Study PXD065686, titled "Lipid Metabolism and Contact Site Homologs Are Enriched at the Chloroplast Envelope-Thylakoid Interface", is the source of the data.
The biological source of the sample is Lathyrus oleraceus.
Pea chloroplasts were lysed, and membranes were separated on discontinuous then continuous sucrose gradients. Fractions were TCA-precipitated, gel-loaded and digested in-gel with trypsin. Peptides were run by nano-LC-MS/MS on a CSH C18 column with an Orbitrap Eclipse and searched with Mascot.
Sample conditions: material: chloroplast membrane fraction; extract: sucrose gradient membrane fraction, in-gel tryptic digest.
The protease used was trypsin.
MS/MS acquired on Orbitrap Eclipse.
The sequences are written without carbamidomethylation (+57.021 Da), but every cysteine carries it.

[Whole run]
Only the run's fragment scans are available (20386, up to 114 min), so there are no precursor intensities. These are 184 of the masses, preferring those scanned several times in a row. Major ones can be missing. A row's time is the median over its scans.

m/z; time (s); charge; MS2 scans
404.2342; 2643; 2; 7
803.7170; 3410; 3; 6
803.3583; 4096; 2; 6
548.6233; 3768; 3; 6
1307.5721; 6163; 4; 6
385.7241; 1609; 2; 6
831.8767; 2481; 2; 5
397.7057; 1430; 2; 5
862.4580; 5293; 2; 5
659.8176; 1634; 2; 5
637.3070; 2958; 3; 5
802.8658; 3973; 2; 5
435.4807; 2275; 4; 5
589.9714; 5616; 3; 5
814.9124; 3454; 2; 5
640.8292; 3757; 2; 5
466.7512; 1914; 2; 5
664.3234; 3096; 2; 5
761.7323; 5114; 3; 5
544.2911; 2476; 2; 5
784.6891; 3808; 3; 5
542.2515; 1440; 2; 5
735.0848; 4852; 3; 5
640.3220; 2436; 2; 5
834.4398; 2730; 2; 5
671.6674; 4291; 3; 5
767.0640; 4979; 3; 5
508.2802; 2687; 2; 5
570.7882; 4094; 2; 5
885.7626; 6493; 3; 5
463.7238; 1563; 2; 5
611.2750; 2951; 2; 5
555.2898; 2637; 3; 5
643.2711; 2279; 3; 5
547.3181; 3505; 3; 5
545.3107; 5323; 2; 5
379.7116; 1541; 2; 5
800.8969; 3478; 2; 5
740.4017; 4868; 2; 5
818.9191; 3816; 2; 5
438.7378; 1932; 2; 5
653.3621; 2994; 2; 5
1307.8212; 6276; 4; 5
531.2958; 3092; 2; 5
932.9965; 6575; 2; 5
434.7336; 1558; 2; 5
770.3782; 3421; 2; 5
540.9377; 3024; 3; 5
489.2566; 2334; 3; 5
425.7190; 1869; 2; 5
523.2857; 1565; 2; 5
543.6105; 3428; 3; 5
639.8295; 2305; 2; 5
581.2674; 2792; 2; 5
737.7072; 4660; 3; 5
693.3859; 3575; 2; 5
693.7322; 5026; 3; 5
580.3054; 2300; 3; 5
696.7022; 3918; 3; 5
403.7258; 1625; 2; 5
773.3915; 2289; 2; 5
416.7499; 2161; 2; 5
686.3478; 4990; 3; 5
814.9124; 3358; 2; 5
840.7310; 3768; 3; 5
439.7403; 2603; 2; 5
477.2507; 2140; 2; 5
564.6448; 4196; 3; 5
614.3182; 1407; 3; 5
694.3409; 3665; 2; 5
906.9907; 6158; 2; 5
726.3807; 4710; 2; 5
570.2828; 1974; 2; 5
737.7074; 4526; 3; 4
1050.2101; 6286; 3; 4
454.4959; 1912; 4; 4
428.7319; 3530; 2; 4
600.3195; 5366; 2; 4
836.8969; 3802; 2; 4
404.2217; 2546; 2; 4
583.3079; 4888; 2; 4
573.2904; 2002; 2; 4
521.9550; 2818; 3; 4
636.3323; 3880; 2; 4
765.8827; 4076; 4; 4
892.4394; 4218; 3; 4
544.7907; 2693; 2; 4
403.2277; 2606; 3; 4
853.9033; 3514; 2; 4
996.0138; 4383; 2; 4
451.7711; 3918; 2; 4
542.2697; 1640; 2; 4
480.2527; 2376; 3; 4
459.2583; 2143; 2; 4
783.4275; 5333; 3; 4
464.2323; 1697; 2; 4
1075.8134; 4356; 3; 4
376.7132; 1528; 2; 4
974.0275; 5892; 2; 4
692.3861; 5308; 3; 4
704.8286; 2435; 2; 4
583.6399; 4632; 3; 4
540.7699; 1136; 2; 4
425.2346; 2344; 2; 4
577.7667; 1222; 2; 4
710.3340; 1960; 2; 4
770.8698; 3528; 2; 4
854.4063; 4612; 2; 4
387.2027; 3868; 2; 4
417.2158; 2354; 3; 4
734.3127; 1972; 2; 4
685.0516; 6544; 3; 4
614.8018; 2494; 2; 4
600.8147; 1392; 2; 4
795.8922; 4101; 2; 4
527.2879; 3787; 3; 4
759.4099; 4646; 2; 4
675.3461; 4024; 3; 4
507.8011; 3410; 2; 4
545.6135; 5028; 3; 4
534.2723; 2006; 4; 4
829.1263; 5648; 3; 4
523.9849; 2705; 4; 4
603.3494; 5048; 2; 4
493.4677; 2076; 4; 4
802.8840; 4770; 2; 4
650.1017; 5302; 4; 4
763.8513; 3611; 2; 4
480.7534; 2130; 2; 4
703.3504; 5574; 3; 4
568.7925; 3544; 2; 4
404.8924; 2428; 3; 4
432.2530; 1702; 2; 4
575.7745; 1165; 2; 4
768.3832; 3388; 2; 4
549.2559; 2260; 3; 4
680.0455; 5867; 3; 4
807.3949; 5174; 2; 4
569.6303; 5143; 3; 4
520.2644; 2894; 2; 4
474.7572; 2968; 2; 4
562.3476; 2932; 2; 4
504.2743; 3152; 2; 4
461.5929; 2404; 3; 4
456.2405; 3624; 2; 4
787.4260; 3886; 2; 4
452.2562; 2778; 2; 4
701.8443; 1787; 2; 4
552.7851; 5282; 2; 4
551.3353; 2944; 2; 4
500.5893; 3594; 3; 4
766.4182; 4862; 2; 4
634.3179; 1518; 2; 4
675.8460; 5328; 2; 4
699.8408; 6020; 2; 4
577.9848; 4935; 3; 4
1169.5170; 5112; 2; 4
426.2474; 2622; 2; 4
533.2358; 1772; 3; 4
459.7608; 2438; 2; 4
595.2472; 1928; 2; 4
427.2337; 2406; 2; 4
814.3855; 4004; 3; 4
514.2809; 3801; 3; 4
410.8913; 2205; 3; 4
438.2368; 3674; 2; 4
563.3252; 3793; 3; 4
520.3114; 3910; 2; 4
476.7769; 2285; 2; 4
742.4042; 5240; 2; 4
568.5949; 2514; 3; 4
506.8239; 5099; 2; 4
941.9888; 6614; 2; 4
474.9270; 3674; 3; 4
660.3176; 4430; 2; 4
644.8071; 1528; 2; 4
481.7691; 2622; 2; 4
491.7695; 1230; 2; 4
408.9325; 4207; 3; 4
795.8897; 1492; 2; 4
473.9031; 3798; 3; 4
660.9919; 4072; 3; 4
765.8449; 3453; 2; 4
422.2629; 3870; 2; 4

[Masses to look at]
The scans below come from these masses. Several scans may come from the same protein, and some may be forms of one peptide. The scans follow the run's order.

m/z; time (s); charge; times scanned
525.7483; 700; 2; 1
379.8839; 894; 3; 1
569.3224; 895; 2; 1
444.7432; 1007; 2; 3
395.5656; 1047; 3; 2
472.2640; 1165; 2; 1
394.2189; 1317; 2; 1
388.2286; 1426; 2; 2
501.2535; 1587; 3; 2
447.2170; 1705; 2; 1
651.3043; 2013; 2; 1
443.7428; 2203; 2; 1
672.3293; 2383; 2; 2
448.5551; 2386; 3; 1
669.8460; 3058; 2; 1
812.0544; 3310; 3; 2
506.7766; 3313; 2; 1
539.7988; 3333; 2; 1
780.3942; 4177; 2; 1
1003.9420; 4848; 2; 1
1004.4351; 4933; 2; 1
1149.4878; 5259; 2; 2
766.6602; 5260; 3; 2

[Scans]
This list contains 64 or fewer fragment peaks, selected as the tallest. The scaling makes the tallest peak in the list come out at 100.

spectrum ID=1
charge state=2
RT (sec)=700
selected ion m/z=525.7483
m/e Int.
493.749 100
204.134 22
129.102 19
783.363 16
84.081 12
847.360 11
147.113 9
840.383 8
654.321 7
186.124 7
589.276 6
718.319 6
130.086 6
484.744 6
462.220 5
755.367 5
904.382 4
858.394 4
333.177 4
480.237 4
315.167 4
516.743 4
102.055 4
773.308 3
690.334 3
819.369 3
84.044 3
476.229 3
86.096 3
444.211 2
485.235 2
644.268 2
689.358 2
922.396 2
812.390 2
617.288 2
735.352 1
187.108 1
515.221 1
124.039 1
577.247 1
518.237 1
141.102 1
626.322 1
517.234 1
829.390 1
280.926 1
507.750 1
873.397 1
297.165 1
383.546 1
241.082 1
Proposed peptide: GM[+15.9949]RLDEEGK, probability 0.99
Annotation:
y1 147.113
y2 204.134
y3 333.177
y4 462.220
y5 577.247
y6 690.334
b5 589.276
b6 718.319
b7 847.360
b8 904.382
y1-H2O 129.102
y1-NH3 130.086
y2-H2O 186.124
y2-NH3 187.108
y3-H2O 315.167
y4-H2O 444.211
b3-CH4SO 297.165
b6-CH4SO 654.321
b7-CH4SO 783.363
b8-CH4SO 840.383
a7 819.369
precursor-CH4SO 2+ 493.749
precursor-H2O 2+ 516.743
precursor-NH3 2+ 517.234
imm. E-H2O 84.044
imm. K-NH3 84.081
imm. L/I 86.096
imm. E 102.055

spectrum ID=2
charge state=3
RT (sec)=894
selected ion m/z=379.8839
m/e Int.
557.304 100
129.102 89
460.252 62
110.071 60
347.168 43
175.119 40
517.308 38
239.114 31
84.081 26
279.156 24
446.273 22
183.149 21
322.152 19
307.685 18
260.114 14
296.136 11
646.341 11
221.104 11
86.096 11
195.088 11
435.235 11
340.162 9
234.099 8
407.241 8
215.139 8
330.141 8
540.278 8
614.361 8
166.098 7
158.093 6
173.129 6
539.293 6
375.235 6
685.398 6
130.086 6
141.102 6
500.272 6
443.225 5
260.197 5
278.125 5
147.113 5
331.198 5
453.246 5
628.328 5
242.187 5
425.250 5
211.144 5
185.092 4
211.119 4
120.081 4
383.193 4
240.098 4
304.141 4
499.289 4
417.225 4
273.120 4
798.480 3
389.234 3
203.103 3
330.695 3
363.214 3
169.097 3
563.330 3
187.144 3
Proposed peptide: HTTLKPLGDR, probability 0.99
Annotation:
y1 175.119
y3 347.168
y4 460.252
y5 557.304
y5 2+ 279.156
y6 685.398
y7 798.480
b2 239.114
b3 340.162
b4 453.246
y1-NH3 158.093
y2-NH3 273.120
y3-NH3 330.141
y4-NH3 443.225
y5-H2O 539.293
y5-NH3 540.278
b2-H2O 221.104
b3-H2O 322.152
b4-H2O 435.235
b5-H2O 563.330
b6-H2O 2+ 330.695
a2 211.119
a4 425.250
internal PL-CO 183.149
internal TT-H2O 185.092
internal TL-CO 187.144
internal TT 203.103
internal PL 211.144
internal TL 215.139
internal LK 242.187
internal PLGD 383.193
imm. K-NH3 84.081
imm. L/I 86.096
imm. H 110.071

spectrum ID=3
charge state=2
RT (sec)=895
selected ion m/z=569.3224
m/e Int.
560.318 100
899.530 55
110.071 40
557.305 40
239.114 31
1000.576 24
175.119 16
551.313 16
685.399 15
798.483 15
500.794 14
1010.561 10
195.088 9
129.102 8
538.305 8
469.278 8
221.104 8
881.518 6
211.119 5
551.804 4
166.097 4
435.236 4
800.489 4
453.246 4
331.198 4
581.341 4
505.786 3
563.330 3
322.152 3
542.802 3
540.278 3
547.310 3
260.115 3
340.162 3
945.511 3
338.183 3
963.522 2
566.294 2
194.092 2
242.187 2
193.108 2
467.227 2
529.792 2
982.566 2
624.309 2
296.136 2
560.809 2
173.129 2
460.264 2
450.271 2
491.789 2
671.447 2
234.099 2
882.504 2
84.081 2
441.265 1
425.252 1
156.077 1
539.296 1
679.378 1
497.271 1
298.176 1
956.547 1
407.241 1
Same neutral mass as scan 2, at another charge and at about the same time. The peaks in common include that scan's b2, b3, b4, y1, y5, y6 and y7.
Proposed peptide: HTTLKPLGDR, probability 0.99
Annotation:
y1 175.119
y5 557.305
y6 685.399
y7 798.483
y8 899.530
y8 2+ 450.271
y9 1000.576
y9 2+ 500.794
b2 239.114
b3 340.162
b4 453.246
b5 581.341
b9 963.522
y5-H2O 539.296
y5-NH3 540.278
y8-H2O 881.518
y8-NH3 882.504
y8-H2O 2+ 441.265
y9-H2O 982.566
y9-H2O 2+ 491.789
b2-H2O 221.104
b3-H2O 322.152
b4-H2O 435.236
b5-H2O 563.330
b9-H2O 945.511
a2 211.119
a4 425.252
precursor-H2O 2+ 560.318
precursor-NH3 2+ 560.809
internal LK 242.187
imm. K-NH3 84.081
imm. H 110.071

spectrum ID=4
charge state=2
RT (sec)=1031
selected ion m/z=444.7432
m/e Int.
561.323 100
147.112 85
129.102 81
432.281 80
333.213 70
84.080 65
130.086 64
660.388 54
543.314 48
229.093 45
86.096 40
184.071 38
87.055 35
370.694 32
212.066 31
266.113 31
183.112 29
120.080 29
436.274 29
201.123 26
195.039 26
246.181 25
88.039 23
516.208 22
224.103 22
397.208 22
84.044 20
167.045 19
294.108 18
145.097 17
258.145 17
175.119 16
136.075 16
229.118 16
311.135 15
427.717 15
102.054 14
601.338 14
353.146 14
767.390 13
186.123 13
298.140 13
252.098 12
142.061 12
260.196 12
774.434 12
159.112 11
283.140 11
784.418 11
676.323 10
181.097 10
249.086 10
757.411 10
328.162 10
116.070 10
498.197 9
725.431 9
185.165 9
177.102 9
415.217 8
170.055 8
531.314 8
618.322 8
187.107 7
Proposed peptide: NNVEVSVK, probability 0.99
Annotation:
y1 147.112
y2 246.181
y3 333.213
y4 432.281
y5 561.323
y6 660.388
y7 774.434
b2 229.093
b3 328.162
y1-H2O 129.102
y1-NH3 130.086
y5-H2O 543.314
y7-NH3 757.411
b2-NH3 212.066
b3-NH3 311.135
a1 87.055
internal VS-CO 159.112
internal VS 187.107
internal VE-CO 201.123
internal VE 229.118
internal VEVS 415.217
imm. E-H2O 84.044
imm. K-NH3 84.080
imm. E 102.054

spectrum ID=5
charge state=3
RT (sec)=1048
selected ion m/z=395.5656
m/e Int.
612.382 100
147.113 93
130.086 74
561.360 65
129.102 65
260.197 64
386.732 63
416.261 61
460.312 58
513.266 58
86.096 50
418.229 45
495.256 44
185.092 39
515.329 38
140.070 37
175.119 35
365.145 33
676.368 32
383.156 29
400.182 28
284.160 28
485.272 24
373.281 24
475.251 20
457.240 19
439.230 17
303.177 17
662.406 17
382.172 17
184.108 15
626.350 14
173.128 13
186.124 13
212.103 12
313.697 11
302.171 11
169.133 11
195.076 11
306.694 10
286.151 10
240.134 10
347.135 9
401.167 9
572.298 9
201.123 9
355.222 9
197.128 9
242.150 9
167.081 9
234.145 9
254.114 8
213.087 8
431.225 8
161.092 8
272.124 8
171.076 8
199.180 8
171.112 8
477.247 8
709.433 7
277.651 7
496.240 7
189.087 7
Proposed peptide: no peptide assigned

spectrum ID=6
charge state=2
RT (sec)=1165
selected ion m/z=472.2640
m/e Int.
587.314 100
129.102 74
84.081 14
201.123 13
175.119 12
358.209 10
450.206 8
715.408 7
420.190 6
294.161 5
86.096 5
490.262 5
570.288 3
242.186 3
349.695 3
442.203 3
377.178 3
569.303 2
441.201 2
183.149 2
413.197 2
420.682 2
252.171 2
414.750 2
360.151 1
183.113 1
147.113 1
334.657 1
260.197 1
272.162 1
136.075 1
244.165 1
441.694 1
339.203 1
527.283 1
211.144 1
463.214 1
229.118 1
Proposed peptide: DLKPLSDR, probability 0.99
Annotation:
y1 175.119
y3 377.178
y4 490.262
y5 587.314
y5 2+ 294.161
y6 715.408
y6 2+ 358.209
y7 2+ 414.750
b2 229.118
y3-NH3 360.151
y5-H2O 569.303
y5-NH3 570.288
y6-NH3 2+ 349.695
b3-H2O 339.203
a2 201.123
internal PL-CO 183.149
internal PL 211.144
internal LK 242.186
imm. K-NH3 84.081
imm. L/I 86.096

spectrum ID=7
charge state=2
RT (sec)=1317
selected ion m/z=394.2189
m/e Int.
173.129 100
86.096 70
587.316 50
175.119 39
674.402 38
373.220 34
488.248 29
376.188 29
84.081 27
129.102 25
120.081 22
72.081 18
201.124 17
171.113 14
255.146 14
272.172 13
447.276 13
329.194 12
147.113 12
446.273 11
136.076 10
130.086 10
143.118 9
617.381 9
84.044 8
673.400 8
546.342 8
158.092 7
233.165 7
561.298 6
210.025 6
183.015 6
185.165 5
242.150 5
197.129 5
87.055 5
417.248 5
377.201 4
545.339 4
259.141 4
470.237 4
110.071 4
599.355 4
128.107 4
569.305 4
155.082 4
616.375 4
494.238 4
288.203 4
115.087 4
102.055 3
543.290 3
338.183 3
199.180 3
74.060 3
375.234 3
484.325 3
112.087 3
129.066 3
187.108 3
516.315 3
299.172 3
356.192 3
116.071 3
Proposed peptide: SLVDTPR, probability 0.99
Annotation:
y1 175.119
y2 272.172
y3 373.220
y4 488.248
y5 587.316
b2 201.124
y1-NH3 158.092
y2-NH3 255.146
y3-NH3 356.192
y4-H2O 470.237
y5-H2O 569.305
a2 173.129
imm. V 72.081
imm. T 74.060
imm. L/I 86.096
imm. R-NH3 112.087
Likely co-fragmented peptide: IGAVAVTR (2+, m/z 393.75): b2 171.113, b3 242.150, y3 375.234, y4 446.273, y5 545.339, y6 616.375, y7 673.400

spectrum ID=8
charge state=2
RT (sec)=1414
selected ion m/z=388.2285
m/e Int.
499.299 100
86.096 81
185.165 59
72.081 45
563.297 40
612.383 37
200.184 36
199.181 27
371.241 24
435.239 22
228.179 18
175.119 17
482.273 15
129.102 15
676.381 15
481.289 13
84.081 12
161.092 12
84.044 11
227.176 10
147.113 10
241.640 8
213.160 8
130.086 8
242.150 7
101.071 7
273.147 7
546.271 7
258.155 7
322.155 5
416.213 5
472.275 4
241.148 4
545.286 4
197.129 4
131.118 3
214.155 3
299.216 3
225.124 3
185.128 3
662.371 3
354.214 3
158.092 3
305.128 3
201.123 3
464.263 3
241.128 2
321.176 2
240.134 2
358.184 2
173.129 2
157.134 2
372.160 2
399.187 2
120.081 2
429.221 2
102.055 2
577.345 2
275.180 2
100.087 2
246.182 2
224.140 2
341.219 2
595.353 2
Proposed peptide: IAGVLM[+15.9949]R, probability 0.99
Annotation:
y1 175.119
y2 322.155
y3 435.239
y6 662.371
b2 185.128
b3 242.150
b4 341.219
y1-NH3 158.092
y2-CH4SO 258.155
y2-NH3 305.128
y3-CH4SO 371.241
b3-H2O 224.140
a2 157.134
a3 214.155
imm. V 72.081
imm. L/I 86.096

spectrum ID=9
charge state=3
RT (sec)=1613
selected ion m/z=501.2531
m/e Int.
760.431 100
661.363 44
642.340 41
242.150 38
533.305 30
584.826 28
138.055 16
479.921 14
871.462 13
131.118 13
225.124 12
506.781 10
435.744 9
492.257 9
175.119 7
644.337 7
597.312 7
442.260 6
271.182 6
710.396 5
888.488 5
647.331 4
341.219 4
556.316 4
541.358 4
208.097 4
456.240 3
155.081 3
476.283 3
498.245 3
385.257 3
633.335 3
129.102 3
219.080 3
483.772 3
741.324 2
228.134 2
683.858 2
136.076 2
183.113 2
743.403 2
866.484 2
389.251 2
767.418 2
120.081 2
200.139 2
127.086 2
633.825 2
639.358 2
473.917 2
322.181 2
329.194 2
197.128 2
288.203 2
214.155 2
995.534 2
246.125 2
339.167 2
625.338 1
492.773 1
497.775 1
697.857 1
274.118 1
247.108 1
Proposed peptide: AM[+15.9949]N[+0.9840]GVEVQDRPLR, probability 0.99
Annotation:
y1 175.119
y2 288.203
y3 385.257
y4 541.358
y4 2+ 271.182
y7 2+ 442.260
y8 2+ 506.781
y9 2+ 556.316
y10 2+ 584.826
y11 2+ 642.340
b2 219.080
y5-NH3 639.358
y6-NH3 767.418
y7-NH3 866.484
y8-NH3 995.534
y8-H2O 2+ 497.775
y11-H2O 2+ 633.335
y11-NH3 2+ 633.825
b2-CH4SO 155.081
precursor-CH4SO 3+ 479.921

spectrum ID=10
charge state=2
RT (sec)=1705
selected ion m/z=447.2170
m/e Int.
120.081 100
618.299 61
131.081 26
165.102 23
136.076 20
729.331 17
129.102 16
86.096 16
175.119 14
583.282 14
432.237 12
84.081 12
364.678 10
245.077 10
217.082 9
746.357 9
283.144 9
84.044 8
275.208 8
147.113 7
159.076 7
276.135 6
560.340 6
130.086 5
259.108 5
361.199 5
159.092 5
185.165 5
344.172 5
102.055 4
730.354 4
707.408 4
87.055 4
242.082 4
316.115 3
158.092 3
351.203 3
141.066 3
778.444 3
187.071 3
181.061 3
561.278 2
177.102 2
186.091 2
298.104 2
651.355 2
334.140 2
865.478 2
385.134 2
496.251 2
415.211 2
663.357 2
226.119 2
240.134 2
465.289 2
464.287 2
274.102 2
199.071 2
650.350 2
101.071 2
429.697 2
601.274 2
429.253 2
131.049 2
Proposed peptide: FQGEAWR, probability 0.99
Annotation:
y1 175.119
y2 361.199
y3 432.237
y4 561.278
y5 618.299
y6 746.357
b2 276.135
y1-NH3 158.092
y2-NH3 344.172
y3-NH3 415.211
y5-NH3 601.274
y6-NH3 729.331
y6-H2O 2+ 364.678
b2-NH3 259.108
internal GE-CO 159.076
internal GE 187.071
imm. E-H2O 84.044
imm. Q 101.071
imm. E 102.055
imm. F 120.081
imm. W 159.092

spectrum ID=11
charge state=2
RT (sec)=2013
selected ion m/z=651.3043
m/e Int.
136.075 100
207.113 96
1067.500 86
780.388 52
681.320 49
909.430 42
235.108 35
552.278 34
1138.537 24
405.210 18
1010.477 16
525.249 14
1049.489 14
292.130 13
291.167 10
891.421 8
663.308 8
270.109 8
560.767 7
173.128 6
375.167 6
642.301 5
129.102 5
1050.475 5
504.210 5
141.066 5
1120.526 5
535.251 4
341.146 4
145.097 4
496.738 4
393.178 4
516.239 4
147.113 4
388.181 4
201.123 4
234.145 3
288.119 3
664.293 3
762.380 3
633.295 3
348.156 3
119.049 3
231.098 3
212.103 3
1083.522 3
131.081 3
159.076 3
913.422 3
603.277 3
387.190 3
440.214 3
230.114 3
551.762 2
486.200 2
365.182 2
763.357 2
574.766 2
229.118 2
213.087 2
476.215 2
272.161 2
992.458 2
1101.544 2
Proposed peptide: YAGTEVEFNGSK, probability 0.99
Annotation:
y1 147.113
y2 234.145
y3 291.167
y4 405.210
y5 552.278
y6 681.320
y7 780.388
y8 909.430
y9 1010.477
y10 1067.500
y11 1138.537
b2 235.108
b3 292.130
b4 393.178
y1-H2O 129.102
y4-NH3 388.181
y5-NH3 535.251
y6-H2O 663.308
y6-NH3 664.293
y7-H2O 762.380
y7-NH3 763.357
y8-H2O 891.421
y9-H2O 2+ 496.738
y10-H2O 1049.489
y10-NH3 1050.475
y10-H2O 2+ 525.249
y11-H2O 1120.526
y11-H2O 2+ 560.767
b4-H2O 375.167
b5-H2O 504.210
b6-H2O 603.277
a2 207.113
a4 365.182
precursor-H2O 2+ 642.301
internal GT-CO 131.081
internal GT-H2O 141.066
internal GT 159.076
internal EV-CO 201.123
internal AGT-H2O 212.103
internal TE-H2O 213.087
internal EV 229.118
internal AGT 230.114
internal TE 231.098
internal GTE-H2O 270.109
internal GTE 288.119
internal GTEV 387.190
imm. Y 136.075

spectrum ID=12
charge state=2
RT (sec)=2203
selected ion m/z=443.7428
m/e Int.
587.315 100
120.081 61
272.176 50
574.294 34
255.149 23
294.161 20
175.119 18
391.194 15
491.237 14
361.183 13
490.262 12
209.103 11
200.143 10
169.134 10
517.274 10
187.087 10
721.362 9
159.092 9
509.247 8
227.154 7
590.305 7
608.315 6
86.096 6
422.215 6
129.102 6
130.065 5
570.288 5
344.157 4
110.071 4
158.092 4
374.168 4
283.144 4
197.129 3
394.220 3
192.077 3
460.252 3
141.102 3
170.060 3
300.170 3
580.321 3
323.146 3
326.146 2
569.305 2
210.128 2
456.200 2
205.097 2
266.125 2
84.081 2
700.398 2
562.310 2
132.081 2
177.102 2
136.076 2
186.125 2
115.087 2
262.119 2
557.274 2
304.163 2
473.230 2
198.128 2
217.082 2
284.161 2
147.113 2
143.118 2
Proposed peptide: WIPVSER, probability 0.99
Annotation:
y1 175.119
y2 304.163
y3 391.194
y4 490.262
y5 587.315
y5 2+ 294.161
y6 700.398
b2 300.170
y1-NH3 158.092
y3-NH3 374.168
y5-H2O 569.305
y5-NH3 570.288
a2 272.176
internal PV-CO 169.134
internal PV 197.129
internal SE 217.082
internal PVS 284.161
imm. L/I 86.096
imm. W 159.092

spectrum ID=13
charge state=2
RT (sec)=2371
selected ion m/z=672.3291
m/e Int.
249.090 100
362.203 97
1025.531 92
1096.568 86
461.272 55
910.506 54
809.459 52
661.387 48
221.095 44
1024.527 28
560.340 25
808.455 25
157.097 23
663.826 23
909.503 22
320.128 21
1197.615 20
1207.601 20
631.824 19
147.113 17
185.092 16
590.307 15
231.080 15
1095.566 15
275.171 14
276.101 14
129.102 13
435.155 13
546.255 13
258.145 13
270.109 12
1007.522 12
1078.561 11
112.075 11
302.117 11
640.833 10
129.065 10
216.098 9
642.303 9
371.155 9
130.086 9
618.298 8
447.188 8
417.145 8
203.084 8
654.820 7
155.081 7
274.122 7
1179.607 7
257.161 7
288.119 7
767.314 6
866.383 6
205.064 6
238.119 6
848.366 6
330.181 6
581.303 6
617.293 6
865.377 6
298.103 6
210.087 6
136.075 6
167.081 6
Proposed peptide: M[+15.9949]TADTFTVVSQK, probability 0.99
Annotation:
y1 147.113
y2 275.171
y3 362.203
y4 461.272
y5 560.340
y6 661.387
y7 808.455
y8 909.503
y9 1024.527
y10 1095.566
b2 249.090
b3 320.128
b4 435.155
y1-H2O 129.102
y1-NH3 130.086
y2-H2O 257.161
y2-NH3 258.145
b2-CH4SO 185.092
b2-H2O 231.080
b3-H2O 302.117
b4-CH4SO 371.155
b4-H2O 417.145
b8-H2O 865.377
a2 221.095
internal SQ 216.098
internal TAD-H2O 270.109
internal TAD 288.119

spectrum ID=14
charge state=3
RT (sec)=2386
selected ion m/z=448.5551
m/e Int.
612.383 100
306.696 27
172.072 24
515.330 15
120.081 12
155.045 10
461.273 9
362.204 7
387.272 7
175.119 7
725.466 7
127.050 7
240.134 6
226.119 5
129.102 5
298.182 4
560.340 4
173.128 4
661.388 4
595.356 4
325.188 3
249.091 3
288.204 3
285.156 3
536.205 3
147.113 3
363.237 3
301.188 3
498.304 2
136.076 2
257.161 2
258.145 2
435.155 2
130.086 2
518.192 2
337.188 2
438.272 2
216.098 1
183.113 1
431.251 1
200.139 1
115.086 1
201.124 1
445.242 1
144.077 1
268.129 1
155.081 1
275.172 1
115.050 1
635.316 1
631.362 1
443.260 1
Same neutral mass as scan 13, in a different charge state and at about the same time. Recurring here: that scan's b2, b4, y1, y2, y3, y4, y5 and y6.
Proposed peptide: M[+15.9949]TADTFTVVSQK, probability 0.99
Annotation:
y1 147.113
y2 275.172
y3 362.204
y4 461.273
y5 560.340
y6 661.388
b2 249.091
b4 435.155
b5 536.205
y1-H2O 129.102
y1-NH3 130.086
y2-H2O 257.161
y2-NH3 258.145
y4-H2O 443.260
b5-H2O 518.192
imm. F 120.081
Likely co-fragmented peptide: GNLPQVIR (2+, m/z 448.77): b2 172.072, y1 175.119, b3 285.156, y2 288.204, y3 387.272, y4 515.330, y5 612.383, y6 725.466

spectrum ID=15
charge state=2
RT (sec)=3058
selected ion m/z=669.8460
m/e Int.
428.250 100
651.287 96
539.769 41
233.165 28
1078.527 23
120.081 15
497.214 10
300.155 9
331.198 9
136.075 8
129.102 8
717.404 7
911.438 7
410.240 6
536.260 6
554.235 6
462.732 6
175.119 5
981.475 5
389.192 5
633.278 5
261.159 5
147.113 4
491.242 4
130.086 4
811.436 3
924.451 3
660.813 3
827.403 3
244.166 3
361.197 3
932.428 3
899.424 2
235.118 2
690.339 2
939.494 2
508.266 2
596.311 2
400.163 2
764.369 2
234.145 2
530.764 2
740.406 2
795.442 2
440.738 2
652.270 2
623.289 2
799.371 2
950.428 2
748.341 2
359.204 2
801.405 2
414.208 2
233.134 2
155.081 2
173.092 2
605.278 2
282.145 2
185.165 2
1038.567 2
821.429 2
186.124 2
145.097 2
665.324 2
Proposed peptide: FIPGPHFDPPSK, probability 0.99
Annotation:
y1 147.113
y2 234.145
y3 331.198
y4 428.250
y6 690.339
y7 827.403
y7 2+ 414.208
y8 924.451
y8 2+ 462.732
y9 981.475
y9 2+ 491.242
y10 1078.527
y10 2+ 539.769
y11 2+ 596.311
b2 261.159
b8 911.438
y1-H2O 129.102
y1-NH3 130.086
y4-H2O 410.240
y10-H2O 2+ 530.764
a2 233.165
internal PG 155.081
internal PH 235.118
internal PPS 282.145
internal PGPH 389.192
internal HFD 400.163
internal PHFD 497.214
internal PGPHF 536.260
internal PGPHFD 651.287
imm. F 120.081

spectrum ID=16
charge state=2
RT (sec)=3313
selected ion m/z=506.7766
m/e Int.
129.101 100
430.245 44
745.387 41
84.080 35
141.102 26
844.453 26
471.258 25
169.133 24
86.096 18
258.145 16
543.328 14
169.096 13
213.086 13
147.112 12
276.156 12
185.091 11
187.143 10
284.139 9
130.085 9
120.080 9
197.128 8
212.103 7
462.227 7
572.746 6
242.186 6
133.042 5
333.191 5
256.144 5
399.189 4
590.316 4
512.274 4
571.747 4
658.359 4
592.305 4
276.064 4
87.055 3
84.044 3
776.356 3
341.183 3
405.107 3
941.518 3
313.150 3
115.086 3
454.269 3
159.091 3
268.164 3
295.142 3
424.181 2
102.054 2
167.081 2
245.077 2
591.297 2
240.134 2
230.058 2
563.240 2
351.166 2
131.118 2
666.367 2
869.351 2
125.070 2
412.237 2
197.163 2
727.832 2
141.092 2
Proposed peptide: APVSDIPWK, probability 0.99
Annotation:
y1 147.112
y2 333.191
y3 430.245
y4 543.328
y5 658.359
y6 745.387
y7 844.453
y8 941.518
y8 2+ 471.258
b2 169.096
b3 268.164
y1-H2O 129.101
y1-NH3 130.085
y3-H2O 412.237
a2 141.102
internal PVSD 399.189
internal PVSDI 512.274
imm. K-NH3 84.080
imm. L/I 86.096
imm. W 159.091

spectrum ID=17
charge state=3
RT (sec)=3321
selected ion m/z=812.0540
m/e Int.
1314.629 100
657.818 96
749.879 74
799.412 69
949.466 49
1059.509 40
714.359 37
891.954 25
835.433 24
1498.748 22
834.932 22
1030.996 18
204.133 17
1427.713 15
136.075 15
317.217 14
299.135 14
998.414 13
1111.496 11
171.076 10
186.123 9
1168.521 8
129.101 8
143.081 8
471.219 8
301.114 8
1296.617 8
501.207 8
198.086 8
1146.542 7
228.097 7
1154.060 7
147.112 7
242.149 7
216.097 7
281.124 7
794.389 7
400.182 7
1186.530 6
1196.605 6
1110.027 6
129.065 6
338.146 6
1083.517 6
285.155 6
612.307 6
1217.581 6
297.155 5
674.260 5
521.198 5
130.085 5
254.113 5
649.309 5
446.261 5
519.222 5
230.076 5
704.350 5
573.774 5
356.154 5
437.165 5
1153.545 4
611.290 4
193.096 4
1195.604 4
Proposed peptide: GASTGYDNAVALPAGGRGDEEELGK, probability 0.99
Annotation:
y1 147.112
y2 204.133
y3 317.217
y4 446.261
y6 704.350
y11 1146.542
y11 2+ 573.774
y13 1314.629
y13 2+ 657.818
y14 1427.713
y14 2+ 714.359
y15 1498.748
y15 2+ 749.879
y16 2+ 799.412
y17 2+ 834.932
y18 2+ 891.954
y19 2+ 949.466
y20 2+ 1030.996
y21 2+ 1059.509
y22 2+ 1110.027
y23 2+ 1153.545
b2 129.065
b3 216.097
b13 1217.581
y1-H2O 129.101
y1-NH3 130.085
y2-H2O 186.123
y13-H2O 1296.617
y13-NH3 2+ 649.309
b3-H2O 198.086
b4-H2O 299.135
b5-H2O 356.154
b6-H2O 519.222
internal DN 230.076
internal AVA 242.149
internal NAV 285.155
internal DNA 301.114
internal DNAV 400.182
internal TGYD 437.165
imm. Y 136.075
y17 2+ 13C 835.433

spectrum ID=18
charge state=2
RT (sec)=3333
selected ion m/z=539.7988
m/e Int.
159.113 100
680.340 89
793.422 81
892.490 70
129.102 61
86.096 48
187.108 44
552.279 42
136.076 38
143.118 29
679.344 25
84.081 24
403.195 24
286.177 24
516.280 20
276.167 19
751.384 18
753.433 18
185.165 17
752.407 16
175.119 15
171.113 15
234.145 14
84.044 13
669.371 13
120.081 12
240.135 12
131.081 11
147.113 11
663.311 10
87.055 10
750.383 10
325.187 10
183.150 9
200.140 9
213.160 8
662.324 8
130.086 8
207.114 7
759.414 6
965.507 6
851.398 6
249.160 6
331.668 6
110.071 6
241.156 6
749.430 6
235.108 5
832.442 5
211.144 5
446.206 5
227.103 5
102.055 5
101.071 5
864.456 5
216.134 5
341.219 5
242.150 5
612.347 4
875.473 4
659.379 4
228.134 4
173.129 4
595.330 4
Proposed peptide: SVVLQFETR, probability 0.99
Annotation:
y1 175.119
y2 276.167
y4 552.279
y5 680.340
y6 793.422
y7 892.490
b2 187.108
b3 286.177
y5-H2O 662.324
y5-NH3 663.311
y5-H2O 2+ 331.668
a2 159.113
internal VL-CO 185.165
internal VL 213.160
internal LQ 242.150
internal VLQ 341.219
imm. E-H2O 84.044
imm. L/I 86.096
imm. Q 101.071
imm. E 102.055
imm. F 120.081

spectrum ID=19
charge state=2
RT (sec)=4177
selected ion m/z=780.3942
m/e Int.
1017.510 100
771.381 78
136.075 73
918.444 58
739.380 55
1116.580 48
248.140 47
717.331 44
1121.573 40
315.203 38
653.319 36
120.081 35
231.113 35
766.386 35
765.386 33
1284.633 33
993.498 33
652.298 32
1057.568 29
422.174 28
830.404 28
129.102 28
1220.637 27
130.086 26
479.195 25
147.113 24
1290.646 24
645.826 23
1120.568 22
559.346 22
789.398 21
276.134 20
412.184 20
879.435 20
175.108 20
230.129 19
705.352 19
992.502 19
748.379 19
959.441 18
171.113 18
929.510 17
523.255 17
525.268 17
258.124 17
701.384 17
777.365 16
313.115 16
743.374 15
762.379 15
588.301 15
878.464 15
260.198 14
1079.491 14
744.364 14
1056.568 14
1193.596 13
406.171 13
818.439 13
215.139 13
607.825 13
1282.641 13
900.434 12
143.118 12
Proposed peptide: no peptide assigned

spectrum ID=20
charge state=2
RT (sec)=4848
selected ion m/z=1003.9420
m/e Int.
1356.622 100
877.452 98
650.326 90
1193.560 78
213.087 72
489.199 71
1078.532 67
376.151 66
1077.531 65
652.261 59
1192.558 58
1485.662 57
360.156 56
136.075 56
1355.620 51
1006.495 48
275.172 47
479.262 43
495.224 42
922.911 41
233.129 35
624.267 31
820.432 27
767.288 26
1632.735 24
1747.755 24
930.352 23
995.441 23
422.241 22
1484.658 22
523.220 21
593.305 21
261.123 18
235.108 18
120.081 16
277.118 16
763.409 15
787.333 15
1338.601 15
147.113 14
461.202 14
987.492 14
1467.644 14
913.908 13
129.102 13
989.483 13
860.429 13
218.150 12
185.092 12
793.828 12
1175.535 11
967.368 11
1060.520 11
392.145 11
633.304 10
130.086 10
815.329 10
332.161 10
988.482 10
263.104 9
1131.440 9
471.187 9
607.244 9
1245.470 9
Proposed peptide: YPDFEYDAEGGIGNGFGAK, probability 0.99
Annotation:
y1 147.113
y2 218.150
y3 275.172
y4 422.241
y5 479.262
y6 593.305
y7 650.326
y8 763.409
y9 820.432
y10 877.452
y11 1006.495
y12 1077.531
y13 1192.558
y14 1355.620
y15 1484.658
b2 261.123
b3 376.151
b4 523.220
b5 652.261
b6 815.329
b7 930.352
y1-H2O 129.102
y1-NH3 130.086
y7-NH3 633.304
y10-NH3 860.429
y11-H2O 988.482
y13-NH3 1175.535
y14-NH3 1338.601
y15-NH3 1467.644
a2 233.129
a4 495.224
a5 624.267
a6 787.333
internal PD-CO 185.092
internal PD 213.087
internal DF-CO 235.108
internal DF 263.104
internal FE 277.118
internal PDF 360.156
internal DFE 392.145
internal PDFE 489.199
internal PDFEYD 767.288
imm. F 120.081
imm. Y 136.075
y12 13C 1078.532
y13 13C 1193.560

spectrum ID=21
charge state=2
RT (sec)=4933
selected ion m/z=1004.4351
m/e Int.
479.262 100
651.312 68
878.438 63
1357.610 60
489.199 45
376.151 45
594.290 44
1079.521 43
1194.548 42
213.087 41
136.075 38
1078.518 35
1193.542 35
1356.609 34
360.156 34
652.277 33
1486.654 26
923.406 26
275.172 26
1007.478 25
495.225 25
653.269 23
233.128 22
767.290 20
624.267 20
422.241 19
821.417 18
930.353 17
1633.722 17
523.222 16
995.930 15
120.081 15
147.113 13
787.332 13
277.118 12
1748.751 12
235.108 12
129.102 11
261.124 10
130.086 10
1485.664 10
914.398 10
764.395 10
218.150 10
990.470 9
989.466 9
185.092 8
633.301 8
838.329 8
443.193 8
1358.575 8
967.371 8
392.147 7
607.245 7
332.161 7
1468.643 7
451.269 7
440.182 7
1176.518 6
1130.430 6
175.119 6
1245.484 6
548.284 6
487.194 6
Against scan 20, the neutral mass is about 0.99 Da heavier. Shared peaks include that scan's b3, b4, b7, y1, y2, y3, y4 and y5. Moved by the same mass: that scan's y6 to 594.290, y7 to 651.312, y8 to 764.395, y9 to 821.417, y10 to 878.438.
Proposed peptide: YPDFEYDAEGGIGN[+0.9840]GFGAK, probability 0.99
Annotation:
y1 147.113
y2 218.150
y3 275.172
y4 422.241
y5 479.262
y6 594.290
y7 651.312
y8 764.395
y9 821.417
y10 878.438
y11 1007.478
y12 1078.518
y13 1193.542
y14 1356.609
y15 1485.664
b2 261.124
b3 376.151
b4 523.222
b7 930.353
b9 1130.430
y1-H2O 129.102
y1-NH3 130.086
y11-H2O 989.466
y13-NH3 1176.518
y18-NH3 2+ 914.398
a2 233.128
a4 495.225
precursor-NH3 2+ 995.930
internal PD-CO 185.092
internal PD 213.087
internal FE 277.118
internal PDF 360.156
internal DFE 392.147
internal FEY 440.182
internal PDFE 489.199
internal PDFEYD 767.290
imm. F 120.081
imm. Y 136.075
y11-H2O 13C 990.470
y12 13C 1079.521
y13 13C 1194.548

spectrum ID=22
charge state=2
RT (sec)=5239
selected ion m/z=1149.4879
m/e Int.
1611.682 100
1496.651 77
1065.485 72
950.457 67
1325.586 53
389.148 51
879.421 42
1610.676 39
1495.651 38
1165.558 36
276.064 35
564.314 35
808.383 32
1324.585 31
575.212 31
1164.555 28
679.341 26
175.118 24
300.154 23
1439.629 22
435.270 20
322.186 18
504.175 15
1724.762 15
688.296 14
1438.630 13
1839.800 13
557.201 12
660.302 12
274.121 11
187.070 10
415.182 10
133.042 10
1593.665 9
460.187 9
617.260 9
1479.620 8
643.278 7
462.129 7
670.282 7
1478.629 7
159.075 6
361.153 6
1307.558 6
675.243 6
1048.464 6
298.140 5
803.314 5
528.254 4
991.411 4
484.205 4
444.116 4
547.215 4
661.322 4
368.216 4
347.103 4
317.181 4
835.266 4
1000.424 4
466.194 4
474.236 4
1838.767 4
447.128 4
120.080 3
Proposed peptide: GEICDIN[+0.9840]GNCVDAAEDELFR, probability 0.98
Annotation:
y1 175.118
y2 322.186
y3 435.270
y4 564.314
y5 679.341
y6 808.383
y7 879.421
y8 950.457
y9 1065.485
y10 1164.555
y11 1324.585
y12 1438.630
y13 1495.651
y14 1610.676
y16 1838.767
b2 187.070
b3 300.154
b4 460.187
b5 575.212
b6 688.296
b7 803.314
y5-H2O 661.322
y9-NH3 1048.464
y11-NH3 1307.558
y13-NH3 1478.629
y14-NH3 1593.665
b5-H2O 557.201
b6-H2O 670.282
a2 159.075
a5 547.215
a6 660.302
internal IC 274.121
internal CD 276.064
internal ICD 389.148
internal N[+0.9840]GNC 447.128
internal CDIN[+0.9840] 504.175
imm. F 120.080
imm. C(cam) 133.042
y10 13C 1165.558
y12 13C 1439.629
y13-NH3 13C 1479.620

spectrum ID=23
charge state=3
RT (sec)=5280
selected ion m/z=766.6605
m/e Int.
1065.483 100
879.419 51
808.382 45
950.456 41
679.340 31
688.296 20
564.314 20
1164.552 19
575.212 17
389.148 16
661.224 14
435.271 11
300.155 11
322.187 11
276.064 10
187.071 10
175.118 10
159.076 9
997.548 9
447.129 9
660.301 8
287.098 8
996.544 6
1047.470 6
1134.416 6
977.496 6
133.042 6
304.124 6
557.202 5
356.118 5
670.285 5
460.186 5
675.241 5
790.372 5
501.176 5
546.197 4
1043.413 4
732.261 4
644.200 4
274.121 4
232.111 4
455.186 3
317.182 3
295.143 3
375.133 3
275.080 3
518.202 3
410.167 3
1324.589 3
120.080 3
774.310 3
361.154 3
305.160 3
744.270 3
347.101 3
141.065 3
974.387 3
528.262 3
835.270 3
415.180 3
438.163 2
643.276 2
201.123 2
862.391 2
The same neutral mass as scan 22, in a different charge state. Recurring here: scan 22's y4, y5, y6, y7, y8, y9, y10 and y11.
Proposed peptide: GEICDIN[+0.9840]GNCVDAAEDELFR, probability 0.80 or GEICDINGN[+0.9840]CVDAAEDELFR, probability 0.15
The fragments leave the site open.
Annotation (first sequence):
y1 175.118
y2 322.187
y3 435.271
y4 564.314
y5 679.340
y6 808.382
y7 879.419
y8 950.456
y9 1065.483
y10 1164.552
y11 1324.589
b2 187.071
b3 300.155
b4 460.186
b5 575.212
b6 688.296
b9 974.387
b10 1134.416
y2-NH3 305.160
y6-H2O 790.372
y9-H2O 1047.470
b5-H2O 557.202
b6-H2O 670.285
a2 159.076
a6 660.301
internal IC 274.121
internal NC 275.080
internal CD 276.064
internal N[+0.9840]GN 287.098
internal CVD 375.133
internal ICD 389.148
internal N[+0.9840]GNC 447.129
imm. F 120.080
imm. C(cam) 133.042

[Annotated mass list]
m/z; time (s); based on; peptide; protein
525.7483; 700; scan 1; GM[+15.9949]RLDEEGK; Uncharacterized protein (A0A9D5GXH4)
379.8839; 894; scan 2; HTTLKPLGDR; 20 kDa chaperonin, chloroplastic (A0A9D4X7V9)
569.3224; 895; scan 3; HTTLKPLGDR; 20 kDa chaperonin, chloroplastic (A0A9D4X7V9)
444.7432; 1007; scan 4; NNVEVSVK; 20 kDa chaperonin, chloroplastic (A0A9D4X7V9)
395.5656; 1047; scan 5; unlabelled; -
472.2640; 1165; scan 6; DLKPLSDR; 20 kDa chaperonin, chloroplastic (A0A9D4X7V9)
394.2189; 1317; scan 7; SLVDTPR; PORR domain-containing protein (A0A9D5AYY2)
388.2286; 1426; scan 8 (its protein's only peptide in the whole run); IAGVLM[+15.9949]R; ENTH domain-containing protein (A0A9D4ZX14) (rests on one peptide)
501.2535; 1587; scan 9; AM[+15.9949]N[+0.9840]GVEVQDRPLR; RRM domain-containing protein (A0A9D5B1Y1)
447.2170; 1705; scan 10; FQGEAWR; EF-hand domain-containing protein (A0A9D4XQE1)
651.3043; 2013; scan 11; YAGTEVEFNGSK; 20 kDa chaperonin, chloroplastic (A0A9D4X7V9)
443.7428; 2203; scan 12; WIPVSER; Ascorbate transporter (A0A9D4XX09)
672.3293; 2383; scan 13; M[+15.9949]TADTFTVVSQK; EF-hand domain-containing protein (A0A9D4XQE1)
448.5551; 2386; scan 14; M[+15.9949]TADTFTVVSQK; EF-hand domain-containing protein (A0A9D4XQE1)
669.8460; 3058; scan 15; FIPGPHFDPPSK; EF-hand domain-containing protein (A0A9D4XQE1)
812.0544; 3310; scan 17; GASTGYDNAVALPAGGRGDEEELGK; PSBO
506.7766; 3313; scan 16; APVSDIPWK; Ascorbate transporter (A0A9D4XX09)
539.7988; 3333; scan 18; SVVLQFETR; Calnexin homolog (A0A9D4ZT44)
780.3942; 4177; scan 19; unlabelled; -
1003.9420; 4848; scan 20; YPDFEYDAEGGIGNGFGAK; Uncharacterized protein (A0A9D5GXH4)
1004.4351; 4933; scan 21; YPDFEYDAEGGIGN[+0.9840]GFGAK; Uncharacterized protein (A0A9D5GXH4)
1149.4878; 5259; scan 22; GEICDIN[+0.9840]GNCVDAAEDELFR; ATPC
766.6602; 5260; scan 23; GEICDIN[+0.9840]GNCVDAAEDELFR (site uncertain); ATPC

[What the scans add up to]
- Scans 1, 20 and 21: 2 peptides of Uncharacterized protein (KIW84_013052, A0A9D5GXH4). These scans cover residues 75-93 and 194-202 of its 240 residues.
- Scans 2, 3, 4, 6 and 11: 4 peptides of 20 kDa chaperonin, chloroplastic (KIW84_040675, A0A9D4X7V9). These scans cover residues 59-68, 111-118, 128-139 and 159-166 of its 253 residues.
- Scans 10, 13, 14 and 15: 3 peptides of EF-hand domain-containing protein (KIW84_046221, A0A9D4XQE1). These scans cover residues 8-14, 57-68 and 98-109 of its 166 residues.
- Scans 12 and 16: 2 peptides of Ascorbate transporter (KIW84_033599, A0A9D4XX09). These scans cover residues 260-266 and 345-353 of its 557 residues.